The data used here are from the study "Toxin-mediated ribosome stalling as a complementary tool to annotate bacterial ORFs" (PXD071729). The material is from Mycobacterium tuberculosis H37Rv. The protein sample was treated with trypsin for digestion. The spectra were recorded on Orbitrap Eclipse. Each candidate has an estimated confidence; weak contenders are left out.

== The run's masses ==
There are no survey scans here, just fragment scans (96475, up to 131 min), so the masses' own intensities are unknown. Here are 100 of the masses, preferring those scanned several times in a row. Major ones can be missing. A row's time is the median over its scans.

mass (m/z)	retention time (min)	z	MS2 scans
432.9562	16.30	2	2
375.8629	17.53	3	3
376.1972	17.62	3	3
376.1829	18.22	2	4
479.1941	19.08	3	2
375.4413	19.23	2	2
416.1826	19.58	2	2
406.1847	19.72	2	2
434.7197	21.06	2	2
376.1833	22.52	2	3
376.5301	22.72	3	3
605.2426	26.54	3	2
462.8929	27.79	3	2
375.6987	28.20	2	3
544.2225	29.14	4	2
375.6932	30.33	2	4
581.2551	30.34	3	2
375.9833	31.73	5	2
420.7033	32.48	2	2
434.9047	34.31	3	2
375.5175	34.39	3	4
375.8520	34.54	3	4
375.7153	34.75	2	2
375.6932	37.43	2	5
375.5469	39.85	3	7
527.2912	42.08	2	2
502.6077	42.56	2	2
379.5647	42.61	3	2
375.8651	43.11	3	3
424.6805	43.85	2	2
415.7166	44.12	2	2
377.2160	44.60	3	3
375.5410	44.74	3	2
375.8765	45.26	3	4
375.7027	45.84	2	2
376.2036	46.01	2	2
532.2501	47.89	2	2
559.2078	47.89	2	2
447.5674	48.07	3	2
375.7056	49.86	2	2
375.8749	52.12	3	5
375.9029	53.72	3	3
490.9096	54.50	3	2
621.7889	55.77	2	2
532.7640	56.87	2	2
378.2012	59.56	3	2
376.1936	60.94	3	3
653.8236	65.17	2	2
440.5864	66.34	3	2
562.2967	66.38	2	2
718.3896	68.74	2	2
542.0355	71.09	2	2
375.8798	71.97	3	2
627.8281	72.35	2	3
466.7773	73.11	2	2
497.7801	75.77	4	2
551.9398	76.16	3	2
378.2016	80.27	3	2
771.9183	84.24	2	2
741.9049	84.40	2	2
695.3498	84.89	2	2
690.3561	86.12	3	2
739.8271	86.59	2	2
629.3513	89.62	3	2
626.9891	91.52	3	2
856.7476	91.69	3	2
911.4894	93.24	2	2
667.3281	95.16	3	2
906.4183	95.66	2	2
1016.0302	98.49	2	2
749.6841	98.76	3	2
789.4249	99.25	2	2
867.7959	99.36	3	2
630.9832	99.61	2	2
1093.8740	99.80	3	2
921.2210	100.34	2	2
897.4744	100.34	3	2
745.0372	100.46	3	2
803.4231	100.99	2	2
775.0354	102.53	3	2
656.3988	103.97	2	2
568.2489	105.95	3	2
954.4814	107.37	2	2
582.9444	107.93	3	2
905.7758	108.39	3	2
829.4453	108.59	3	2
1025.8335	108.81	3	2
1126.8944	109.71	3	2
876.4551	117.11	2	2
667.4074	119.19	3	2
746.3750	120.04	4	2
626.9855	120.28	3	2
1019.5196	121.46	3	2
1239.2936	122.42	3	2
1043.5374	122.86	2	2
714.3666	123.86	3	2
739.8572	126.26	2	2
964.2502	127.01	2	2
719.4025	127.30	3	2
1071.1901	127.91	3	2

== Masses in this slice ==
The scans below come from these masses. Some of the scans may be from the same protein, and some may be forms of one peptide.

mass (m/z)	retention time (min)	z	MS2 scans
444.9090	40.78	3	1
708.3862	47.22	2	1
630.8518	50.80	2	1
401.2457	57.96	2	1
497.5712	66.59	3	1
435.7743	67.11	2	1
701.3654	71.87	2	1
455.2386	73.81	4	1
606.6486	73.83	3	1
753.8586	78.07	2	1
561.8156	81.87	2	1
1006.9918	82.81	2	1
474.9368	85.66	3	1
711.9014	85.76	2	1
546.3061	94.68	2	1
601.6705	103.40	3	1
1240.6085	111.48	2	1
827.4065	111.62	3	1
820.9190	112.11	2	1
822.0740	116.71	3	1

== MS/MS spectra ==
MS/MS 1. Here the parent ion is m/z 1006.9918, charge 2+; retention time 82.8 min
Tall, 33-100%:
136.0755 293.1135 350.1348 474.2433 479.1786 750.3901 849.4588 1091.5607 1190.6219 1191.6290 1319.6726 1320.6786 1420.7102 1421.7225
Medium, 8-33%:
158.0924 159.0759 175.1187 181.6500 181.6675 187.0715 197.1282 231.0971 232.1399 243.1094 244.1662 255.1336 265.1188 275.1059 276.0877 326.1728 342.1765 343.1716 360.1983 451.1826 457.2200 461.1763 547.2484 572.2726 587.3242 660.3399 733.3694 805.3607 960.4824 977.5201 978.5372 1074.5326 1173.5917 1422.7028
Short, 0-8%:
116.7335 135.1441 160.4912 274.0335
Ion assignments: 136.0755: immonium Y | 1091.5607: y(9) | 293.1135: int. EY | 750.3901: y(6) | 1421.7225: y(12) iso1 | 1191.6290: y(10) iso1 | 474.2433: y(4) | 1420.7102: y(12) | 1190.6219: y(10) | 350.1348: b(3) | 479.1786: b(4) | 1320.6786: y(11) iso1 | 1319.6726: y(11) | 849.4588: y(7) | 587.3242: y(5) | 187.0715: b(2) | 977.5201: y(8) | 243.1094: int. NQ | 265.1188: int. EY-28 | 457.2200: y(4)-17 | 175.1187: y(1) | 360.1983: y(3) | 232.1399: y(2) | 342.1765: int. VNQ | 1074.5326: y(9)-17 | 451.1826: a(4) | 960.4824: y(8)-17 | 733.3694: y(6)-17 | 231.0971: int. TE | 1173.5917: y(10)-17 | 159.0759: a(2) | 343.1716: y(3)-17 | 158.0924: y(1)-17 | 660.3399: y(11)(2+)
Best match: GEYEITEVNQVYLNQGR via the M+1 peak
Confidence: near certain, 99%

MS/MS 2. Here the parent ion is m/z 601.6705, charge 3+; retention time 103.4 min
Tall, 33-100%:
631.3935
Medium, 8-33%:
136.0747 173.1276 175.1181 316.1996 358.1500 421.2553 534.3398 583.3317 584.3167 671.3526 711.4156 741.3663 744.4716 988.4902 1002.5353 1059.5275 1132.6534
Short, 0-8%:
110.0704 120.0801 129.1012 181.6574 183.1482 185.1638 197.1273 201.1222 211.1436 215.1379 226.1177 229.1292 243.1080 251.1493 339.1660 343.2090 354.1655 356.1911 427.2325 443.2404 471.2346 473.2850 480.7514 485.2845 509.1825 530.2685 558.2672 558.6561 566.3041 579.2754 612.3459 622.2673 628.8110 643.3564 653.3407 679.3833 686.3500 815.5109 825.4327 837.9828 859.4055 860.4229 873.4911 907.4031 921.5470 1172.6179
Ion assignments: 631.3935: y(5) | 173.1276: a(2) | 1059.5275: b(10) | 671.3526: b(6) | 316.1996: y(5)(2+) | 1132.6534: y(10) | 175.1181: y(1) | 358.1500: int. YGH | 421.2553: y(3) | 534.3398: y(4) | 136.0747: immonium Y | 988.4902: b(9) | 744.4716: y(6) | 815.5109: y(7) | 183.1482: int. LP-28 | 201.1222: b(2) | 471.2346: int. YGHL | 558.2672: b(5) | 825.4327: b(8) | 110.0704: immonium H | 211.1436: int. LP | 643.3564: a(6) | 530.2685: b(10)(2+) | 120.0801: immonium F | 653.3407: b(6)-18 | 251.1493: int. HL | 1172.6179: b(11)
Best match: TVYGHLPGYALPLFVR
Confidence: near certain, 99%

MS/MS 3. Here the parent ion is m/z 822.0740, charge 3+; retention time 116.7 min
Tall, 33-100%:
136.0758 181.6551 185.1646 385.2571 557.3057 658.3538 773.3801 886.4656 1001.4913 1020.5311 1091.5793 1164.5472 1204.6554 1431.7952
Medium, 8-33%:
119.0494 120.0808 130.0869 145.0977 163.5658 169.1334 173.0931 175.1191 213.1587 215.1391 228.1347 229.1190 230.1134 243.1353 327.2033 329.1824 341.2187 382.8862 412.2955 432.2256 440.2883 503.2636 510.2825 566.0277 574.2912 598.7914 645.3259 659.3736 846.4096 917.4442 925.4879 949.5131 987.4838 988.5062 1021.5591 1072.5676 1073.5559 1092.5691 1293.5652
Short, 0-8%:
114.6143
Ion assignments: 385.2571: y(3) | 773.3801: y(7) | 658.3538: y(6) | 1164.5472: y(10) | 1001.4913: y(9) | 136.0758: immonium Y | 557.3057: y(5) | 886.4656: y(8) | 925.4879: b(10) | 120.0808: immonium F | 175.1191: y(1) | 145.0977: a(2) | 173.0931: b(2) | 329.1824: b(4) | 228.1347: int. AGV | 230.1134: b(3)
Best match: TAGVSPMPLAFVEYDLDTGDPLR
Confidence: near certain, 99%
Probably mixed in: VIGGILAADVLAEFQK [z=2] - 213.1587: b(2) | 327.2033: b(4) | 440.2883: b(5) | 1091.5793: y(10) | 1204.6554: y(11) | 1431.7952: y(14)

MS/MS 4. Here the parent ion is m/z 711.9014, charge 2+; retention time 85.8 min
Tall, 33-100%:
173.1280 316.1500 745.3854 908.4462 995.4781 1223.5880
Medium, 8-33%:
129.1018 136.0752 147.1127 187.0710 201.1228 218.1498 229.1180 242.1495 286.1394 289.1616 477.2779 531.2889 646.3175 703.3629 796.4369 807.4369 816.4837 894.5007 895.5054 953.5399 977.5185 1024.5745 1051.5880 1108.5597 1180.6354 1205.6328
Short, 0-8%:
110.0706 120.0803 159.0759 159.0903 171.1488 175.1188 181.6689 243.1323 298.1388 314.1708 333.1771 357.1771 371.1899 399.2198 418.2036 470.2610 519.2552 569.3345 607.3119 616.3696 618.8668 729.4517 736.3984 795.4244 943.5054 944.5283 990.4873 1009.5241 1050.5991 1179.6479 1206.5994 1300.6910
Ion assignments: 316.1500: y(3)-17 | 201.1228: y(2)-17 | 953.5399: y(9) | 1024.5745: y(10) | 286.1394: b(3) | 218.1498: y(2) | 816.4837: y(8) | 807.4369: b(8) | 187.0710: b(2) | 147.1127: y(1) | 129.1018: y(1)-18 | 477.2779: y(9)(2+) | 569.3345: y(11)(2+) | 607.3119: b(6) | 618.8668: y(12)(2+) | 729.4517: y(7) | 616.3696: y(6) | 110.0706: immonium H | 333.1771: y(3) | 470.2610: b(5) | 159.0759: a(2) | 399.2198: b(4)
Best match: GEVLAHSLGLLDAK
Confidence: near certain, 99%
Probably mixed in: SIDLSYVDIENR [z=2] - 175.1188: y(1) | 289.1616: y(2) | 418.2036: y(3) | 531.2889: y(4) | 646.3175: y(5) | 745.3854: y(6) | 908.4462: y(7) | 995.4781: y(8) | 1108.5597: y(9) | 1223.5880: y(10)

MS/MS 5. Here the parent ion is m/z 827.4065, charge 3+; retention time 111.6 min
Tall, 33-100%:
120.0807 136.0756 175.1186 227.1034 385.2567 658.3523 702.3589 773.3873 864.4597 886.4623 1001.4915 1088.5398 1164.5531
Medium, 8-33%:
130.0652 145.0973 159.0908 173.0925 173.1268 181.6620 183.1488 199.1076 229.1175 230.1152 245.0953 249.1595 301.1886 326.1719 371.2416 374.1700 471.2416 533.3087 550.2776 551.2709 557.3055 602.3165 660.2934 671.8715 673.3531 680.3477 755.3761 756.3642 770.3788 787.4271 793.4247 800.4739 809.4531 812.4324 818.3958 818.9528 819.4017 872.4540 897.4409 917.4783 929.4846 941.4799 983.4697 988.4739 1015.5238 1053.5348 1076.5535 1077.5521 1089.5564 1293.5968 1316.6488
Compared with scan 3, this peptide measures about 16.00 Da heavier. Recurring here: scan 3's y(1), y(3), y(5), y(6), y(7), y(8), y(9) and y(10). Shifted by that mass: scan 3's b(10) to 941.4799.
Ion assignments: 385.2567: y(3) | 773.3873: y(7) | 658.3523: y(6) | 1001.4915: y(9) | 1164.5531: y(10) | 120.0807: immonium F | 136.0756: immonium Y | 175.1186: y(1) | 1088.5398: b(11) | 886.4623: y(8) | 557.3055: y(5) | 941.4799: b(10) | 1293.5968: y(11) | 229.1175: int. VE | 756.3642: y(7)-17 | 245.0953: int. PM(ox) | 755.3761: y(7)-18 | 660.2934: b(7) | 326.1719: int. DPL | 983.4697: y(9)-18 | 1316.6488: b(13) | 230.1152: b(3) | 145.0973: a(2) | 770.3788: y(13)(2+) | 173.0925: b(2)
Best match: TAGVSPM(ox)PLAFVEYDLDTGDPLR
Confidence: near certain, 99%

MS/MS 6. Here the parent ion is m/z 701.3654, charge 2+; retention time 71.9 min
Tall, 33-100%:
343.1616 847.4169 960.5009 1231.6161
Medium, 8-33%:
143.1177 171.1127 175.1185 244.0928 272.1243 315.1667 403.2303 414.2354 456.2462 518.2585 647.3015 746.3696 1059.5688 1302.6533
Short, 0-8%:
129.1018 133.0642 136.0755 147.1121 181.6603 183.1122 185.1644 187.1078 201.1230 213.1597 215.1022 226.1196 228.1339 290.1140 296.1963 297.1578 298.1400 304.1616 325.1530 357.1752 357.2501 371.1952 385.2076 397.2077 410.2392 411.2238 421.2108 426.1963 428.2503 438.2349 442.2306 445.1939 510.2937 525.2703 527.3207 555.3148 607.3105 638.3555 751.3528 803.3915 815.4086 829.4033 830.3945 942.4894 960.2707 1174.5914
Ion assignments: 960.5009: y(8) | 847.4169: y(7) | 1231.6161: y(11) | 343.1616: b(4) | 746.3696: y(6) | 1059.5688: y(9) | 647.3015: y(5) | 171.1127: b(2) | 244.0928: int. AGD | 403.2303: y(3) | 315.1667: a(4) | 143.1177: a(2) | 518.2585: y(4) | 175.1185: y(1) | 1302.6533: y(12) | 414.2354: a(5) | 272.1243: int. GDV | 1174.5914: y(10) | 442.2306: b(5) | 942.4894: y(8)-18 | 228.1339: b(3) | 213.1597: int. VL | 185.1644: int. VL-28 | 187.1078: int. DV-28 | 829.4033: y(7)-18 | 304.1616: y(2) | 830.3945: y(7)-17 | 201.1230: int. TV | 527.3207: a(6) | 555.3148: b(6) | 325.1530: b(4)-18 | 215.1022: int. DV | 385.2076: int. GDVL | 445.1939: int. TVED | 638.3555: b(7)-18 | 183.1122: int. TV-18 | 607.3105: y(11)-18(2+)
Best match: VAGDVLTVEDVER
Confidence: near certain, 99%

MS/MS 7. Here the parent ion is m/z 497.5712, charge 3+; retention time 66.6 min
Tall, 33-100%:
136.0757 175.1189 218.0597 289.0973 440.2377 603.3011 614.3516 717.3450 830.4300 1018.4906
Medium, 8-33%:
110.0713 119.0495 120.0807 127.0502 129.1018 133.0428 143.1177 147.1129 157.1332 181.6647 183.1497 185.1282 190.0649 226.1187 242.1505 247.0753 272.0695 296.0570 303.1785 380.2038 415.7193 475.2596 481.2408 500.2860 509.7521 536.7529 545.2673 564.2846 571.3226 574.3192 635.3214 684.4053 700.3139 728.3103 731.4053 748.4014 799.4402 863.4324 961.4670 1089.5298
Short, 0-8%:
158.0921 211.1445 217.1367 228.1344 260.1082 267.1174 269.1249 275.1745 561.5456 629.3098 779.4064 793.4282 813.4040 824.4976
Ion assignments: 717.3450: y(5) | 289.0973: b(3) | 218.0597: b(2) | 1018.4906: y(8) | 830.4300: y(6) | 440.2377: y(3) | 603.3011: y(4) | 136.0757: immonium Y | 175.1189: y(1) | 1089.5298: y(9) | 157.1332: int. AI-28 | 110.0713: immonium H | 415.7193: y(6)(2+) | 303.1785: y(2) | 545.2673: y(9)(2+) | 190.0649: a(2) | 185.1282: int. AI | 700.3139: y(5)-17 | 133.0428: a(1) | 961.4670: y(7) | 242.1505: int. GAI | 509.7521: y(8)(2+) | 536.7529: y(9)-17(2+) | 481.2408: y(7)(2+) | 813.4040: y(6)-17 | 158.0921: y(1)-17 | 228.1344: int. LN | 260.1082: int. AGM
Best match: C(cam)GAIAGMLNYHQR
Confidence: near certain, 99%
Probably mixed in: MDLAEM(ox)LR [z=2] - 247.0753: b(2) | 564.2846: y(4) | 635.3214: y(5) | 748.4014: y(6) | 863.4324: y(7)

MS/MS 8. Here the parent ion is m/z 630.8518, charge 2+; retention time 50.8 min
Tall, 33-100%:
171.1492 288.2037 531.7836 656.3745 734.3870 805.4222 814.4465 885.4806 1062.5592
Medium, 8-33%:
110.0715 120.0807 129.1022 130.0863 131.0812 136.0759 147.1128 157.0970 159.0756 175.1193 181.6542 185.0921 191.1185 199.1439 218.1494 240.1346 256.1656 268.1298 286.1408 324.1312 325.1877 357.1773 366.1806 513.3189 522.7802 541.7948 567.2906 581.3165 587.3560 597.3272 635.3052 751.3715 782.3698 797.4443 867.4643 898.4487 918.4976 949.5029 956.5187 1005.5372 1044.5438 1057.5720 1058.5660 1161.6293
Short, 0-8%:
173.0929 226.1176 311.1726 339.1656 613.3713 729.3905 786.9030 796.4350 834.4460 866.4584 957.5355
Ion assignments: 1062.5592: y(10) | 171.1492: a(2) | 734.3870: y(6) | 531.7836: y(10)(2+) | 805.4222: y(7) | 581.3165: y(11)(2+) | 199.1439: b(2) | 597.3272: y(5) | 147.1128: y(1) | 129.1022: y(1)-18 | 130.0863: y(1)-17 | 120.0807: immonium F | 1044.5438: y(10)-18 | 918.4976: y(8) | 1005.5372: y(9) | 522.7802: y(10)-18(2+) | 157.0970: int. VG | 110.0715: immonium H | 949.5029: b(10)-18 | 1161.6293: y(11) | 325.1877: b(4)-18 | 256.1656: b(3)
Best match: VVGSLAHTTTFK
Confidence: near certain, 99%

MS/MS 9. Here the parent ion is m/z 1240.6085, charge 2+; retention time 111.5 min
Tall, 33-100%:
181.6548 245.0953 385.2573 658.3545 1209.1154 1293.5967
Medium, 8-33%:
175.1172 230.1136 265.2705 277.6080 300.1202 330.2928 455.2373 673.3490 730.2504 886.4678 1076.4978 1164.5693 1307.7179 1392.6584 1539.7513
The same neutral mass as scan 5, in a different charge state and at about the same time. Shared peaks include that scan's b(3), y(1), y(3), y(6), y(8), y(10) and y(11).
Ion assignments: 385.2573: y(3) | 245.0953: int. PM(ox) | 1293.5967: y(11) | 658.3545: y(6) | 1164.5693: y(10) | 1392.6584: y(12) | 886.4678: y(8) | 1539.7513: y(13) | 1076.4978: y(19)(2+) | 230.1136: b(3) | 175.1172: y(1)
Best match: TAGVSPM(ox)PLAFVEYDLDTGDPLR
Confidence: very likely, 90%

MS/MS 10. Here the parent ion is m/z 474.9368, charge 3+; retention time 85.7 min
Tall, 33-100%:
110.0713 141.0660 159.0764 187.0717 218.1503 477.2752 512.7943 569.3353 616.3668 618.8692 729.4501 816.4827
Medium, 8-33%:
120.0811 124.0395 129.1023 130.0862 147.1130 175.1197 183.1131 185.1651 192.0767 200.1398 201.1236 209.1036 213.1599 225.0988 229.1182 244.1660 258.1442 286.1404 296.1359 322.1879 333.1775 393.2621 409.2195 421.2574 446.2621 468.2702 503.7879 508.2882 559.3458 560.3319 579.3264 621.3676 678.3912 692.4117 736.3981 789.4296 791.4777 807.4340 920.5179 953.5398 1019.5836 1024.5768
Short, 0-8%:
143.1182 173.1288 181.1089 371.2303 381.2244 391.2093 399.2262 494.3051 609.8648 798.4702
The same neutral mass as scan 4, at another charge and at about the same time. Recurring here: scan 4's y(6), y(7), y(8), y(9), y(9)(2+), y(10), y(11)(2+) and y(12)(2+).
Ion assignments: 816.4827: y(8) | 159.0764: a(2) | 218.1503: y(2) | 477.2752: y(9)(2+) | 187.0717: b(2) | 616.3668: y(6) | 618.8692: y(12)(2+) | 110.0713: immonium H | 512.7943: y(10)(2+) | 729.4501: y(7) | 569.3353: y(11)(2+) | 147.1130: y(1) | 209.1036: int. AH | 129.1023: y(1)-18 | 468.2702: y(9)-18(2+) | 185.1651: int. VL-28 | 446.2621: y(4) | 333.1775: y(3) | 1024.5768: y(10) | 953.5398: y(9) | 322.1879: int. LAH | 503.7879: y(10)-18(2+) | 213.1599: int. VL | 807.4340: b(8) | 130.0862: y(1)-17 | 286.1404: b(3) | 560.3319: y(11)-18(2+) | 225.0988: int. HS | 201.1236: y(2)-17 | 200.1398: y(2)-18 | 409.2195: int. LAHS | 559.3458: y(5) | 789.4296: b(8)-18 | 421.2574: int. VLAH | 229.1182: int. EV | 258.1442: a(3) | 296.1359: int. AHS | 798.4702: y(8)-18 | 181.1089: int. AH-28 | 371.2303: a(4) | 399.2262: b(4) | 609.8648: y(12)-18(2+)
Best match: GEVLAHSLGLLDAK
Confidence: near certain, 99%

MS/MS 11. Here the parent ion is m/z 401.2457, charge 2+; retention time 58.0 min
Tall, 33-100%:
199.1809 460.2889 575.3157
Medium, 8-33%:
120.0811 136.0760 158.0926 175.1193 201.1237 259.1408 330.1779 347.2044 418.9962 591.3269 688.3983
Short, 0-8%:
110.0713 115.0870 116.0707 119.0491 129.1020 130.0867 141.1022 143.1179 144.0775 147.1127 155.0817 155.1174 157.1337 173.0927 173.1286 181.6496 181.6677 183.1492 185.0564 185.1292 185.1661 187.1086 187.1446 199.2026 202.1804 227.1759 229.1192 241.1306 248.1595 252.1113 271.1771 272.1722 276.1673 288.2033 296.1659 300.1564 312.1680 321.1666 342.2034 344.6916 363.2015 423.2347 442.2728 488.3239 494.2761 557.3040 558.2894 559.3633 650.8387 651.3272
Ion assignments: 575.3157: y(5) | 199.1809: a(2) | 460.2889: y(4) | 175.1193: y(1) | 688.3983: y(6) | 259.1408: y(2)-17 | 201.1237: int. ID-28 | 347.2044: y(3) | 330.1779: y(3)-17 | 158.0926: y(1)-17 | 229.1192: int. ID | 276.1673: y(2) | 157.1337: int. LA-28 | 227.1759: b(2) | 342.2034: b(3) | 300.1564: int. DLA | 558.2894: y(5)-17 | 185.1292: int. LA | 173.0927: int. AT | 557.3040: y(5)-18 | 155.0817: int. AT-18
Best match: LIDLATR
Confidence: near certain, 99%

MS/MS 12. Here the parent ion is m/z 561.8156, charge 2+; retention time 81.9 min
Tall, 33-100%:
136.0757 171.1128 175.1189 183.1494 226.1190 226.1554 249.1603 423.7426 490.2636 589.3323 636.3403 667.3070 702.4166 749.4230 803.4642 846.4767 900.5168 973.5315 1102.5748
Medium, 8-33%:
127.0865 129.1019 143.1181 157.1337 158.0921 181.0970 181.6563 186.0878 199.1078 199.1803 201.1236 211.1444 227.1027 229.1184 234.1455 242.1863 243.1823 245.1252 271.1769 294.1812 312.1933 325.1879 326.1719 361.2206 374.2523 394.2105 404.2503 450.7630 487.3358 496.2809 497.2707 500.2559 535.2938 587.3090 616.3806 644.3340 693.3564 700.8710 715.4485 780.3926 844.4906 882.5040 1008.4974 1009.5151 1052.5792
Ion assignments: 636.3403: y(6) | 846.4767: y(8) | 136.0757: immonium Y | 423.7426: y(8)(2+) | 249.1603: a(2) | 749.4230: y(7) | 312.1933: int. PIT | 535.2938: y(5) | 500.2559: int. PITMG | 234.1455: y(2) | 294.1812: int. PIT-18 | 129.1019: y(1)-18 | 404.2503: y(4)
Best match: LYPITMGISK
Confidence: near certain, 99%
Probably mixed in: VALLNAEEEVELAKR [z=3] - 171.1128: b(2) | 175.1189: y(1) | 374.2523: y(3) | 487.3358: y(4) | 616.3806: y(5) | 715.4485: y(6) | 844.4906: y(7) | 973.5315: y(8) | 1102.5748: y(9)

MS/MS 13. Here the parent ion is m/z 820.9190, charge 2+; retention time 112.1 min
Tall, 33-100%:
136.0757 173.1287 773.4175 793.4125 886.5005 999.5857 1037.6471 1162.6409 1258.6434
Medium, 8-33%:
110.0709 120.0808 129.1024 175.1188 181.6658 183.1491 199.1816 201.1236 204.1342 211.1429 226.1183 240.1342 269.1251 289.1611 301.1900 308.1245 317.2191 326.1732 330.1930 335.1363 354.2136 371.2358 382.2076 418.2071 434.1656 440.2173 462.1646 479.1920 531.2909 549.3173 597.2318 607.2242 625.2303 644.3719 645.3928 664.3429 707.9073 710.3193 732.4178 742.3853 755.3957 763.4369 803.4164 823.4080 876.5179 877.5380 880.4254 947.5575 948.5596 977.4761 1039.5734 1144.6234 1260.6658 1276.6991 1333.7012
Ion assignments: 886.5005: y(7) | 999.5857: y(8) | 773.4175: y(6) | 136.0757: immonium Y | 1162.6409: y(9) | 531.2909: y(4) | 462.1646: b(5)-17 | 1333.7012: y(11) | 1276.6991: y(10) | 418.2071: y(3) | 644.3719: y(5) | 625.2303: b(6)-17 | 335.1363: int. YGN | 289.1611: y(2) | 1144.6234: y(9)-18 | 308.1245: b(3) | 755.3957: y(6)-18 | 479.1920: b(5)
Best match: SGYGNYLLELLERN
Confidence: near certain, 99%

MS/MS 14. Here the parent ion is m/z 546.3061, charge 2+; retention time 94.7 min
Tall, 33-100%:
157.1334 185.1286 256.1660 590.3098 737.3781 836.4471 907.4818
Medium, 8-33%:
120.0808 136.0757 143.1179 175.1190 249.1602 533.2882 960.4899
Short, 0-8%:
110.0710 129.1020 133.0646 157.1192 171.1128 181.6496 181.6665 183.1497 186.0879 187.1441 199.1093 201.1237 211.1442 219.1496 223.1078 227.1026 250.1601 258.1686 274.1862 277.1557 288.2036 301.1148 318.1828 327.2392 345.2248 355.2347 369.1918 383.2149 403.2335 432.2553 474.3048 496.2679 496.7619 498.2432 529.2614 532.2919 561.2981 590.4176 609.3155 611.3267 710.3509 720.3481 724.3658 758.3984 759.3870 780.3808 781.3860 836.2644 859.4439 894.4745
Ion assignments: 737.3781: y(7) | 907.4818: y(9) | 590.3098: y(6) | 256.1660: b(3) | 157.1334: a(2) | 836.4471: y(8) | 185.1286: b(2) | 120.0808: immonium F | 175.1190: y(1) | 143.1179: int. AV-28 | 533.2882: y(5) | 327.2392: a(4) | 345.2248: y(3) | 355.2347: b(4) | 369.1918: y(7)(2+) | 288.2036: y(2) | 171.1128: int. AV | 318.1828: int. AVF | 720.3481: y(7)-17
Best match: ALAVFGGMGLR
Confidence: near certain, 99%
Probably mixed in: YLANDVTTFLDAHR [z=3] - 277.1557: b(2) | 383.2149: y(3) | 498.2432: y(4) | 611.3267: y(5) | 758.3984: y(6) | 859.4439: y(7) | 960.4899: y(8)

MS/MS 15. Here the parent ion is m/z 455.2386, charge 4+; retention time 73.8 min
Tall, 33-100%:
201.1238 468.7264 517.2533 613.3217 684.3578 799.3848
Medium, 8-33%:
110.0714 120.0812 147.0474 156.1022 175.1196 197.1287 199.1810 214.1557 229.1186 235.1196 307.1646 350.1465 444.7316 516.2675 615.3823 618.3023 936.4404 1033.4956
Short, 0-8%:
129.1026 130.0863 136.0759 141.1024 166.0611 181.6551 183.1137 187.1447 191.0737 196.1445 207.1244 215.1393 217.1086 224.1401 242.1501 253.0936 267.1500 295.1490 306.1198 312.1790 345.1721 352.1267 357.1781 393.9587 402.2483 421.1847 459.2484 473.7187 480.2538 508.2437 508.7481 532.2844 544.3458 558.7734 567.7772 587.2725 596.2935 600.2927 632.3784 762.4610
Ion assignments: 201.1238: a(2) | 517.2533: y(9)(2+) | 613.3217: y(5) | 468.7264: y(8)(2+) | 799.3848: y(7) | 684.3578: y(6) | 120.0812: immonium F | 235.1196: int. PH | 110.0714: immonium H | 197.1287: int. IT-18 | 936.4404: y(8) | 175.1196: y(1) | 1033.4956: y(9) | 350.1465: int. PHD | 618.3023: y(11)(2+) | 214.1557: int. IQ-28 | 307.1646: y(5)(2+) | 516.2675: y(4) | 229.1186: b(2) | 253.0936: int. HD | 357.1781: b(3) | 345.1721: y(9)(3+) | 567.7772: y(10)(2+) | 312.1790: y(2) | 207.1244: int. PH-28 | 459.2484: y(3) | 242.1501: int. IQ | 596.2935: y(5)-17 | 558.7734: y(10)-18(2+) | 295.1490: y(2)-17 | 187.1447: int. IT-28 | 421.1847: int. PHDA | 508.2437: y(9)-18(2+) | 215.1393: int. IT
Best match: DIQLITTPHDAPGFHR
Confidence: near certain, 99%

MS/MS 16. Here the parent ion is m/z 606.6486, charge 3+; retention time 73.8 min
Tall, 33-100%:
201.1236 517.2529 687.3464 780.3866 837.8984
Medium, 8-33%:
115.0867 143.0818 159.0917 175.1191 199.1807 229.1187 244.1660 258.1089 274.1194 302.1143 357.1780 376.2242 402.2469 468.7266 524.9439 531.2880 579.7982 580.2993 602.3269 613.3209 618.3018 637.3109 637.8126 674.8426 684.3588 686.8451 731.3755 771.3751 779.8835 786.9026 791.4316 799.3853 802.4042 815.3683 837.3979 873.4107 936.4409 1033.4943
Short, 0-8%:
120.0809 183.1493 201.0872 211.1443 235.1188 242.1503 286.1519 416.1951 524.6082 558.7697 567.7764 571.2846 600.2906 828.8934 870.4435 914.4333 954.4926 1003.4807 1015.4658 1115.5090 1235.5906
Same neutral mass as scan 15, in a different charge state and at about the same time. Recurring here: scan 15's y(6), y(7), y(8), y(8)(2+), y(9), y(9)(2+), y(10)(2+) and y(11)(2+).
Ion assignments: 201.1236: a(2) | 517.2529: y(9)(2+) | 1033.4943: y(9) | 684.3588: y(6) | 468.7266: y(8)(2+) | 799.3853: y(7) | 357.1780: b(3) | 613.3209: y(5) | 175.1191: y(1) | 674.8426: y(12)(2+) | 229.1187: b(2) | 618.3018: y(11)(2+) | 786.9026: y(14)-17(2+) | 936.4409: y(8) | 120.0809: immonium F | 1235.5906: y(11) | 567.7764: y(10)(2+) | 558.7697: y(10)-18(2+)
Best match: DIQLITTPHDAPGFHR
Confidence: near certain, 99%
Probably mixed in: AADWVDRAEAEAEVQR [z=3] - 143.0818: b(2) | 258.1089: b(3) | 402.2469: y(3) | 531.2880: y(4) | 602.3269: y(5) | 802.4042: y(7)

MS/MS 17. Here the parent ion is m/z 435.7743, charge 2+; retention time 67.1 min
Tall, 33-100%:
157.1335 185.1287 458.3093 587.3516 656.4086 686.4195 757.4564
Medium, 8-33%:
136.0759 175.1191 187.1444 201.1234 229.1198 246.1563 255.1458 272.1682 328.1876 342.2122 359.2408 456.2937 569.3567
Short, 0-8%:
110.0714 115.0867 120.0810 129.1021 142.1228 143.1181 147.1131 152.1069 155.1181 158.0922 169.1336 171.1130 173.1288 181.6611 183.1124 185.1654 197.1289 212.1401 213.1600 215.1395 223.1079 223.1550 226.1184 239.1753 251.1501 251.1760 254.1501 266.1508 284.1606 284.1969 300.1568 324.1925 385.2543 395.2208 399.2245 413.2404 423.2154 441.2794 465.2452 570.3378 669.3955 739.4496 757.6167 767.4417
Ion assignments: 686.4195: y(6) | 587.3516: y(5) | 757.4564: y(7) | 458.3093: y(4) | 157.1335: a(2) | 185.1287: b(2) | 175.1191: y(1) | 359.2408: y(3) | 229.1198: int. VE | 201.1234: int. VE-28 | 342.2122: y(3)-17 | 246.1563: y(2) | 328.1876: int. VEV | 143.1181: int. AV-28 | 158.0922: y(1)-17 | 171.1130: int. AV | 441.2794: y(4)-17 | 284.1969: b(3) | 185.1654: int. VL-28 | 413.2404: b(4) | 300.1568: int. AVE | 399.2245: int. AVEV | 213.1600: int. VL | 739.4496: y(7)-18 | 669.3955: y(6)-17
Best match: LAVEVLAR
Confidence: near certain, 99%

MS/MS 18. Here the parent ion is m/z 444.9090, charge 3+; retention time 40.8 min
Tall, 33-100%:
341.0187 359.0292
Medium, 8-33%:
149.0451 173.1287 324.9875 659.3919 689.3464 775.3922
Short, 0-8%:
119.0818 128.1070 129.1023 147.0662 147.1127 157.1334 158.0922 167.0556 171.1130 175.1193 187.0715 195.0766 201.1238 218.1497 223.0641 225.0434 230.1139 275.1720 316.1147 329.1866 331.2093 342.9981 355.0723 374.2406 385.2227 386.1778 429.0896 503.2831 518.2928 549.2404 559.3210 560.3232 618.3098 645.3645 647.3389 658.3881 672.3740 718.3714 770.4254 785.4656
Ion assignments: 129.1023: y(1)-18 | 147.1127: y(1) | 672.3740: y(6) | 785.4656: y(7)
Best match: GAM(ox)TGLLARPNSK via the M+1 peak
Confidence: toss-up, 45%

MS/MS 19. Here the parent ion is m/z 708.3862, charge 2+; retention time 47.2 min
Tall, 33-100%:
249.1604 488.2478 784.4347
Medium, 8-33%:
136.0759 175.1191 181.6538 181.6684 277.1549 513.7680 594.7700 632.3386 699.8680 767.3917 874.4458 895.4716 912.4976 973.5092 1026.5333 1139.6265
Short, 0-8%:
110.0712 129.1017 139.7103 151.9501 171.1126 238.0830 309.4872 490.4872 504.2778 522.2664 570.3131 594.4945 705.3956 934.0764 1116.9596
Ion assignments: 784.4347: y(7) | 249.1604: a(2) | 488.2478: y(4) | 277.1549: b(2) | 175.1191: y(1) | 1026.5333: y(9) | 136.0759: immonium Y | 912.4976: y(8) | 1139.6265: y(10) | 513.7680: y(9)(2+) | 632.3386: b(5) | 895.4716: y(8)-17 | 699.8680: precursor-17(2+) | 767.3917: y(7)-17 | 504.2778: b(4) | 570.3131: y(10)(2+)
Best match: YLLNQPAKPTDR
Confidence: near certain, 99%

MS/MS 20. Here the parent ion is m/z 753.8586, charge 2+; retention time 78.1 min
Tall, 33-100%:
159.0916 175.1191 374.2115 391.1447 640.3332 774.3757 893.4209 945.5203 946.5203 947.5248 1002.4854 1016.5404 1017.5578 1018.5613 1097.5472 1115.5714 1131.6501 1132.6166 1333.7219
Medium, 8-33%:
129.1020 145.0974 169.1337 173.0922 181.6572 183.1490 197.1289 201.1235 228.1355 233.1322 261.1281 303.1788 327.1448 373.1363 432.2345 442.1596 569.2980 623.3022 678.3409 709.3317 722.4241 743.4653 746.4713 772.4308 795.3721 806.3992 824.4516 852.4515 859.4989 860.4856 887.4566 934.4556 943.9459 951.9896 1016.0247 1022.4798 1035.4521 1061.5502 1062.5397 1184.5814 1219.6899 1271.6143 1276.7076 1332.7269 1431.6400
Ion assignments: 1002.4854: y(8) | 1115.5714: y(9) | 391.1447: b(3) | 159.0916: immonium W | 175.1191: y(1) | 772.4308: y(6) | 887.4566: y(7) | 327.1448: b(3)-64 | 373.1363: b(3)-18 | 303.1788: y(2)
Best match: M(ox)GWIDDEQLVQR via the M+1 peak
Confidence: likely, 70%
Also possible: MGW(ox)IDDEQLVQR via the M+1 peak (long shot, 25%)
Same sequence; the site is what is uncertain.

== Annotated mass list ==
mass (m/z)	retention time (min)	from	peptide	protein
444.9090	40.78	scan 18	GAM(ox)TGLLARPNSK via the M+1 peak (only a guess)	fadD6, if the peptide is right
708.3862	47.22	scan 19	YLLNQPAKPTDR	fadD6
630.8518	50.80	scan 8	VVGSLAHTTTFK	fadD6
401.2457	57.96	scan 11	LIDLATR	fadD6
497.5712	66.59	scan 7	C(cam)GAIAGMLNYHQR	fadD6
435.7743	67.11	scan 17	LAVEVLAR	rmlA
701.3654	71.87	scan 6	VAGDVLTVEDVER	fadD6
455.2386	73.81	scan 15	DIQLITTPHDAPGFHR	rmlA
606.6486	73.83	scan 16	DIQLITTPHDAPGFHR	rmlA
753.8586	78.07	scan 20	M(ox)GWIDDEQLVQR via the M+1 peak (site uncertain)	rmlA
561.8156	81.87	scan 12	LYPITMGISK	rmlA
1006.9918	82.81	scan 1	GEYEITEVNQVYLNQGR via the M+1 peak	rmlA
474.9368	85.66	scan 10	GEVLAHSLGLLDAK	fadD6
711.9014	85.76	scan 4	GEVLAHSLGLLDAK	fadD6
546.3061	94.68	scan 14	ALAVFGGMGLR	fadD6
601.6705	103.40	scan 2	TVYGHLPGYALPLFVR	fadD6
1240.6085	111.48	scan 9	TAGVSPM(ox)PLAFVEYDLDTGDPLR	fadD6
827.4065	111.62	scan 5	TAGVSPM(ox)PLAFVEYDLDTGDPLR	fadD6
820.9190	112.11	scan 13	SGYGNYLLELLERN	rmlA
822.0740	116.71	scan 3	TAGVSPMPLAFVEYDLDTGDPLR	fadD6

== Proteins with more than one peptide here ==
- Scans 1, 12, 13, 15, 16, 17 and 20: 6 peptides of Glucose-1-phosphate thymidylyltransferase (rmlA, P9WH13). These scans cover residues 14-23, 48-63, 192-216, 257-268 and 275-288 of its 288 residues.
- Scans 2, 3, 4, 5, 6, 7, 8, 9, 10, 11, 14 and 19: 9 peptides of Medium/long-chain-fatty-acid--CoA ligase FadD6 (fadD6, O05307). These scans cover residues 14-20, 120-146, 168-180, 227-237, 302-313, 364-386 and 522-549 of its 597 residues. Scan 18 may belong here too.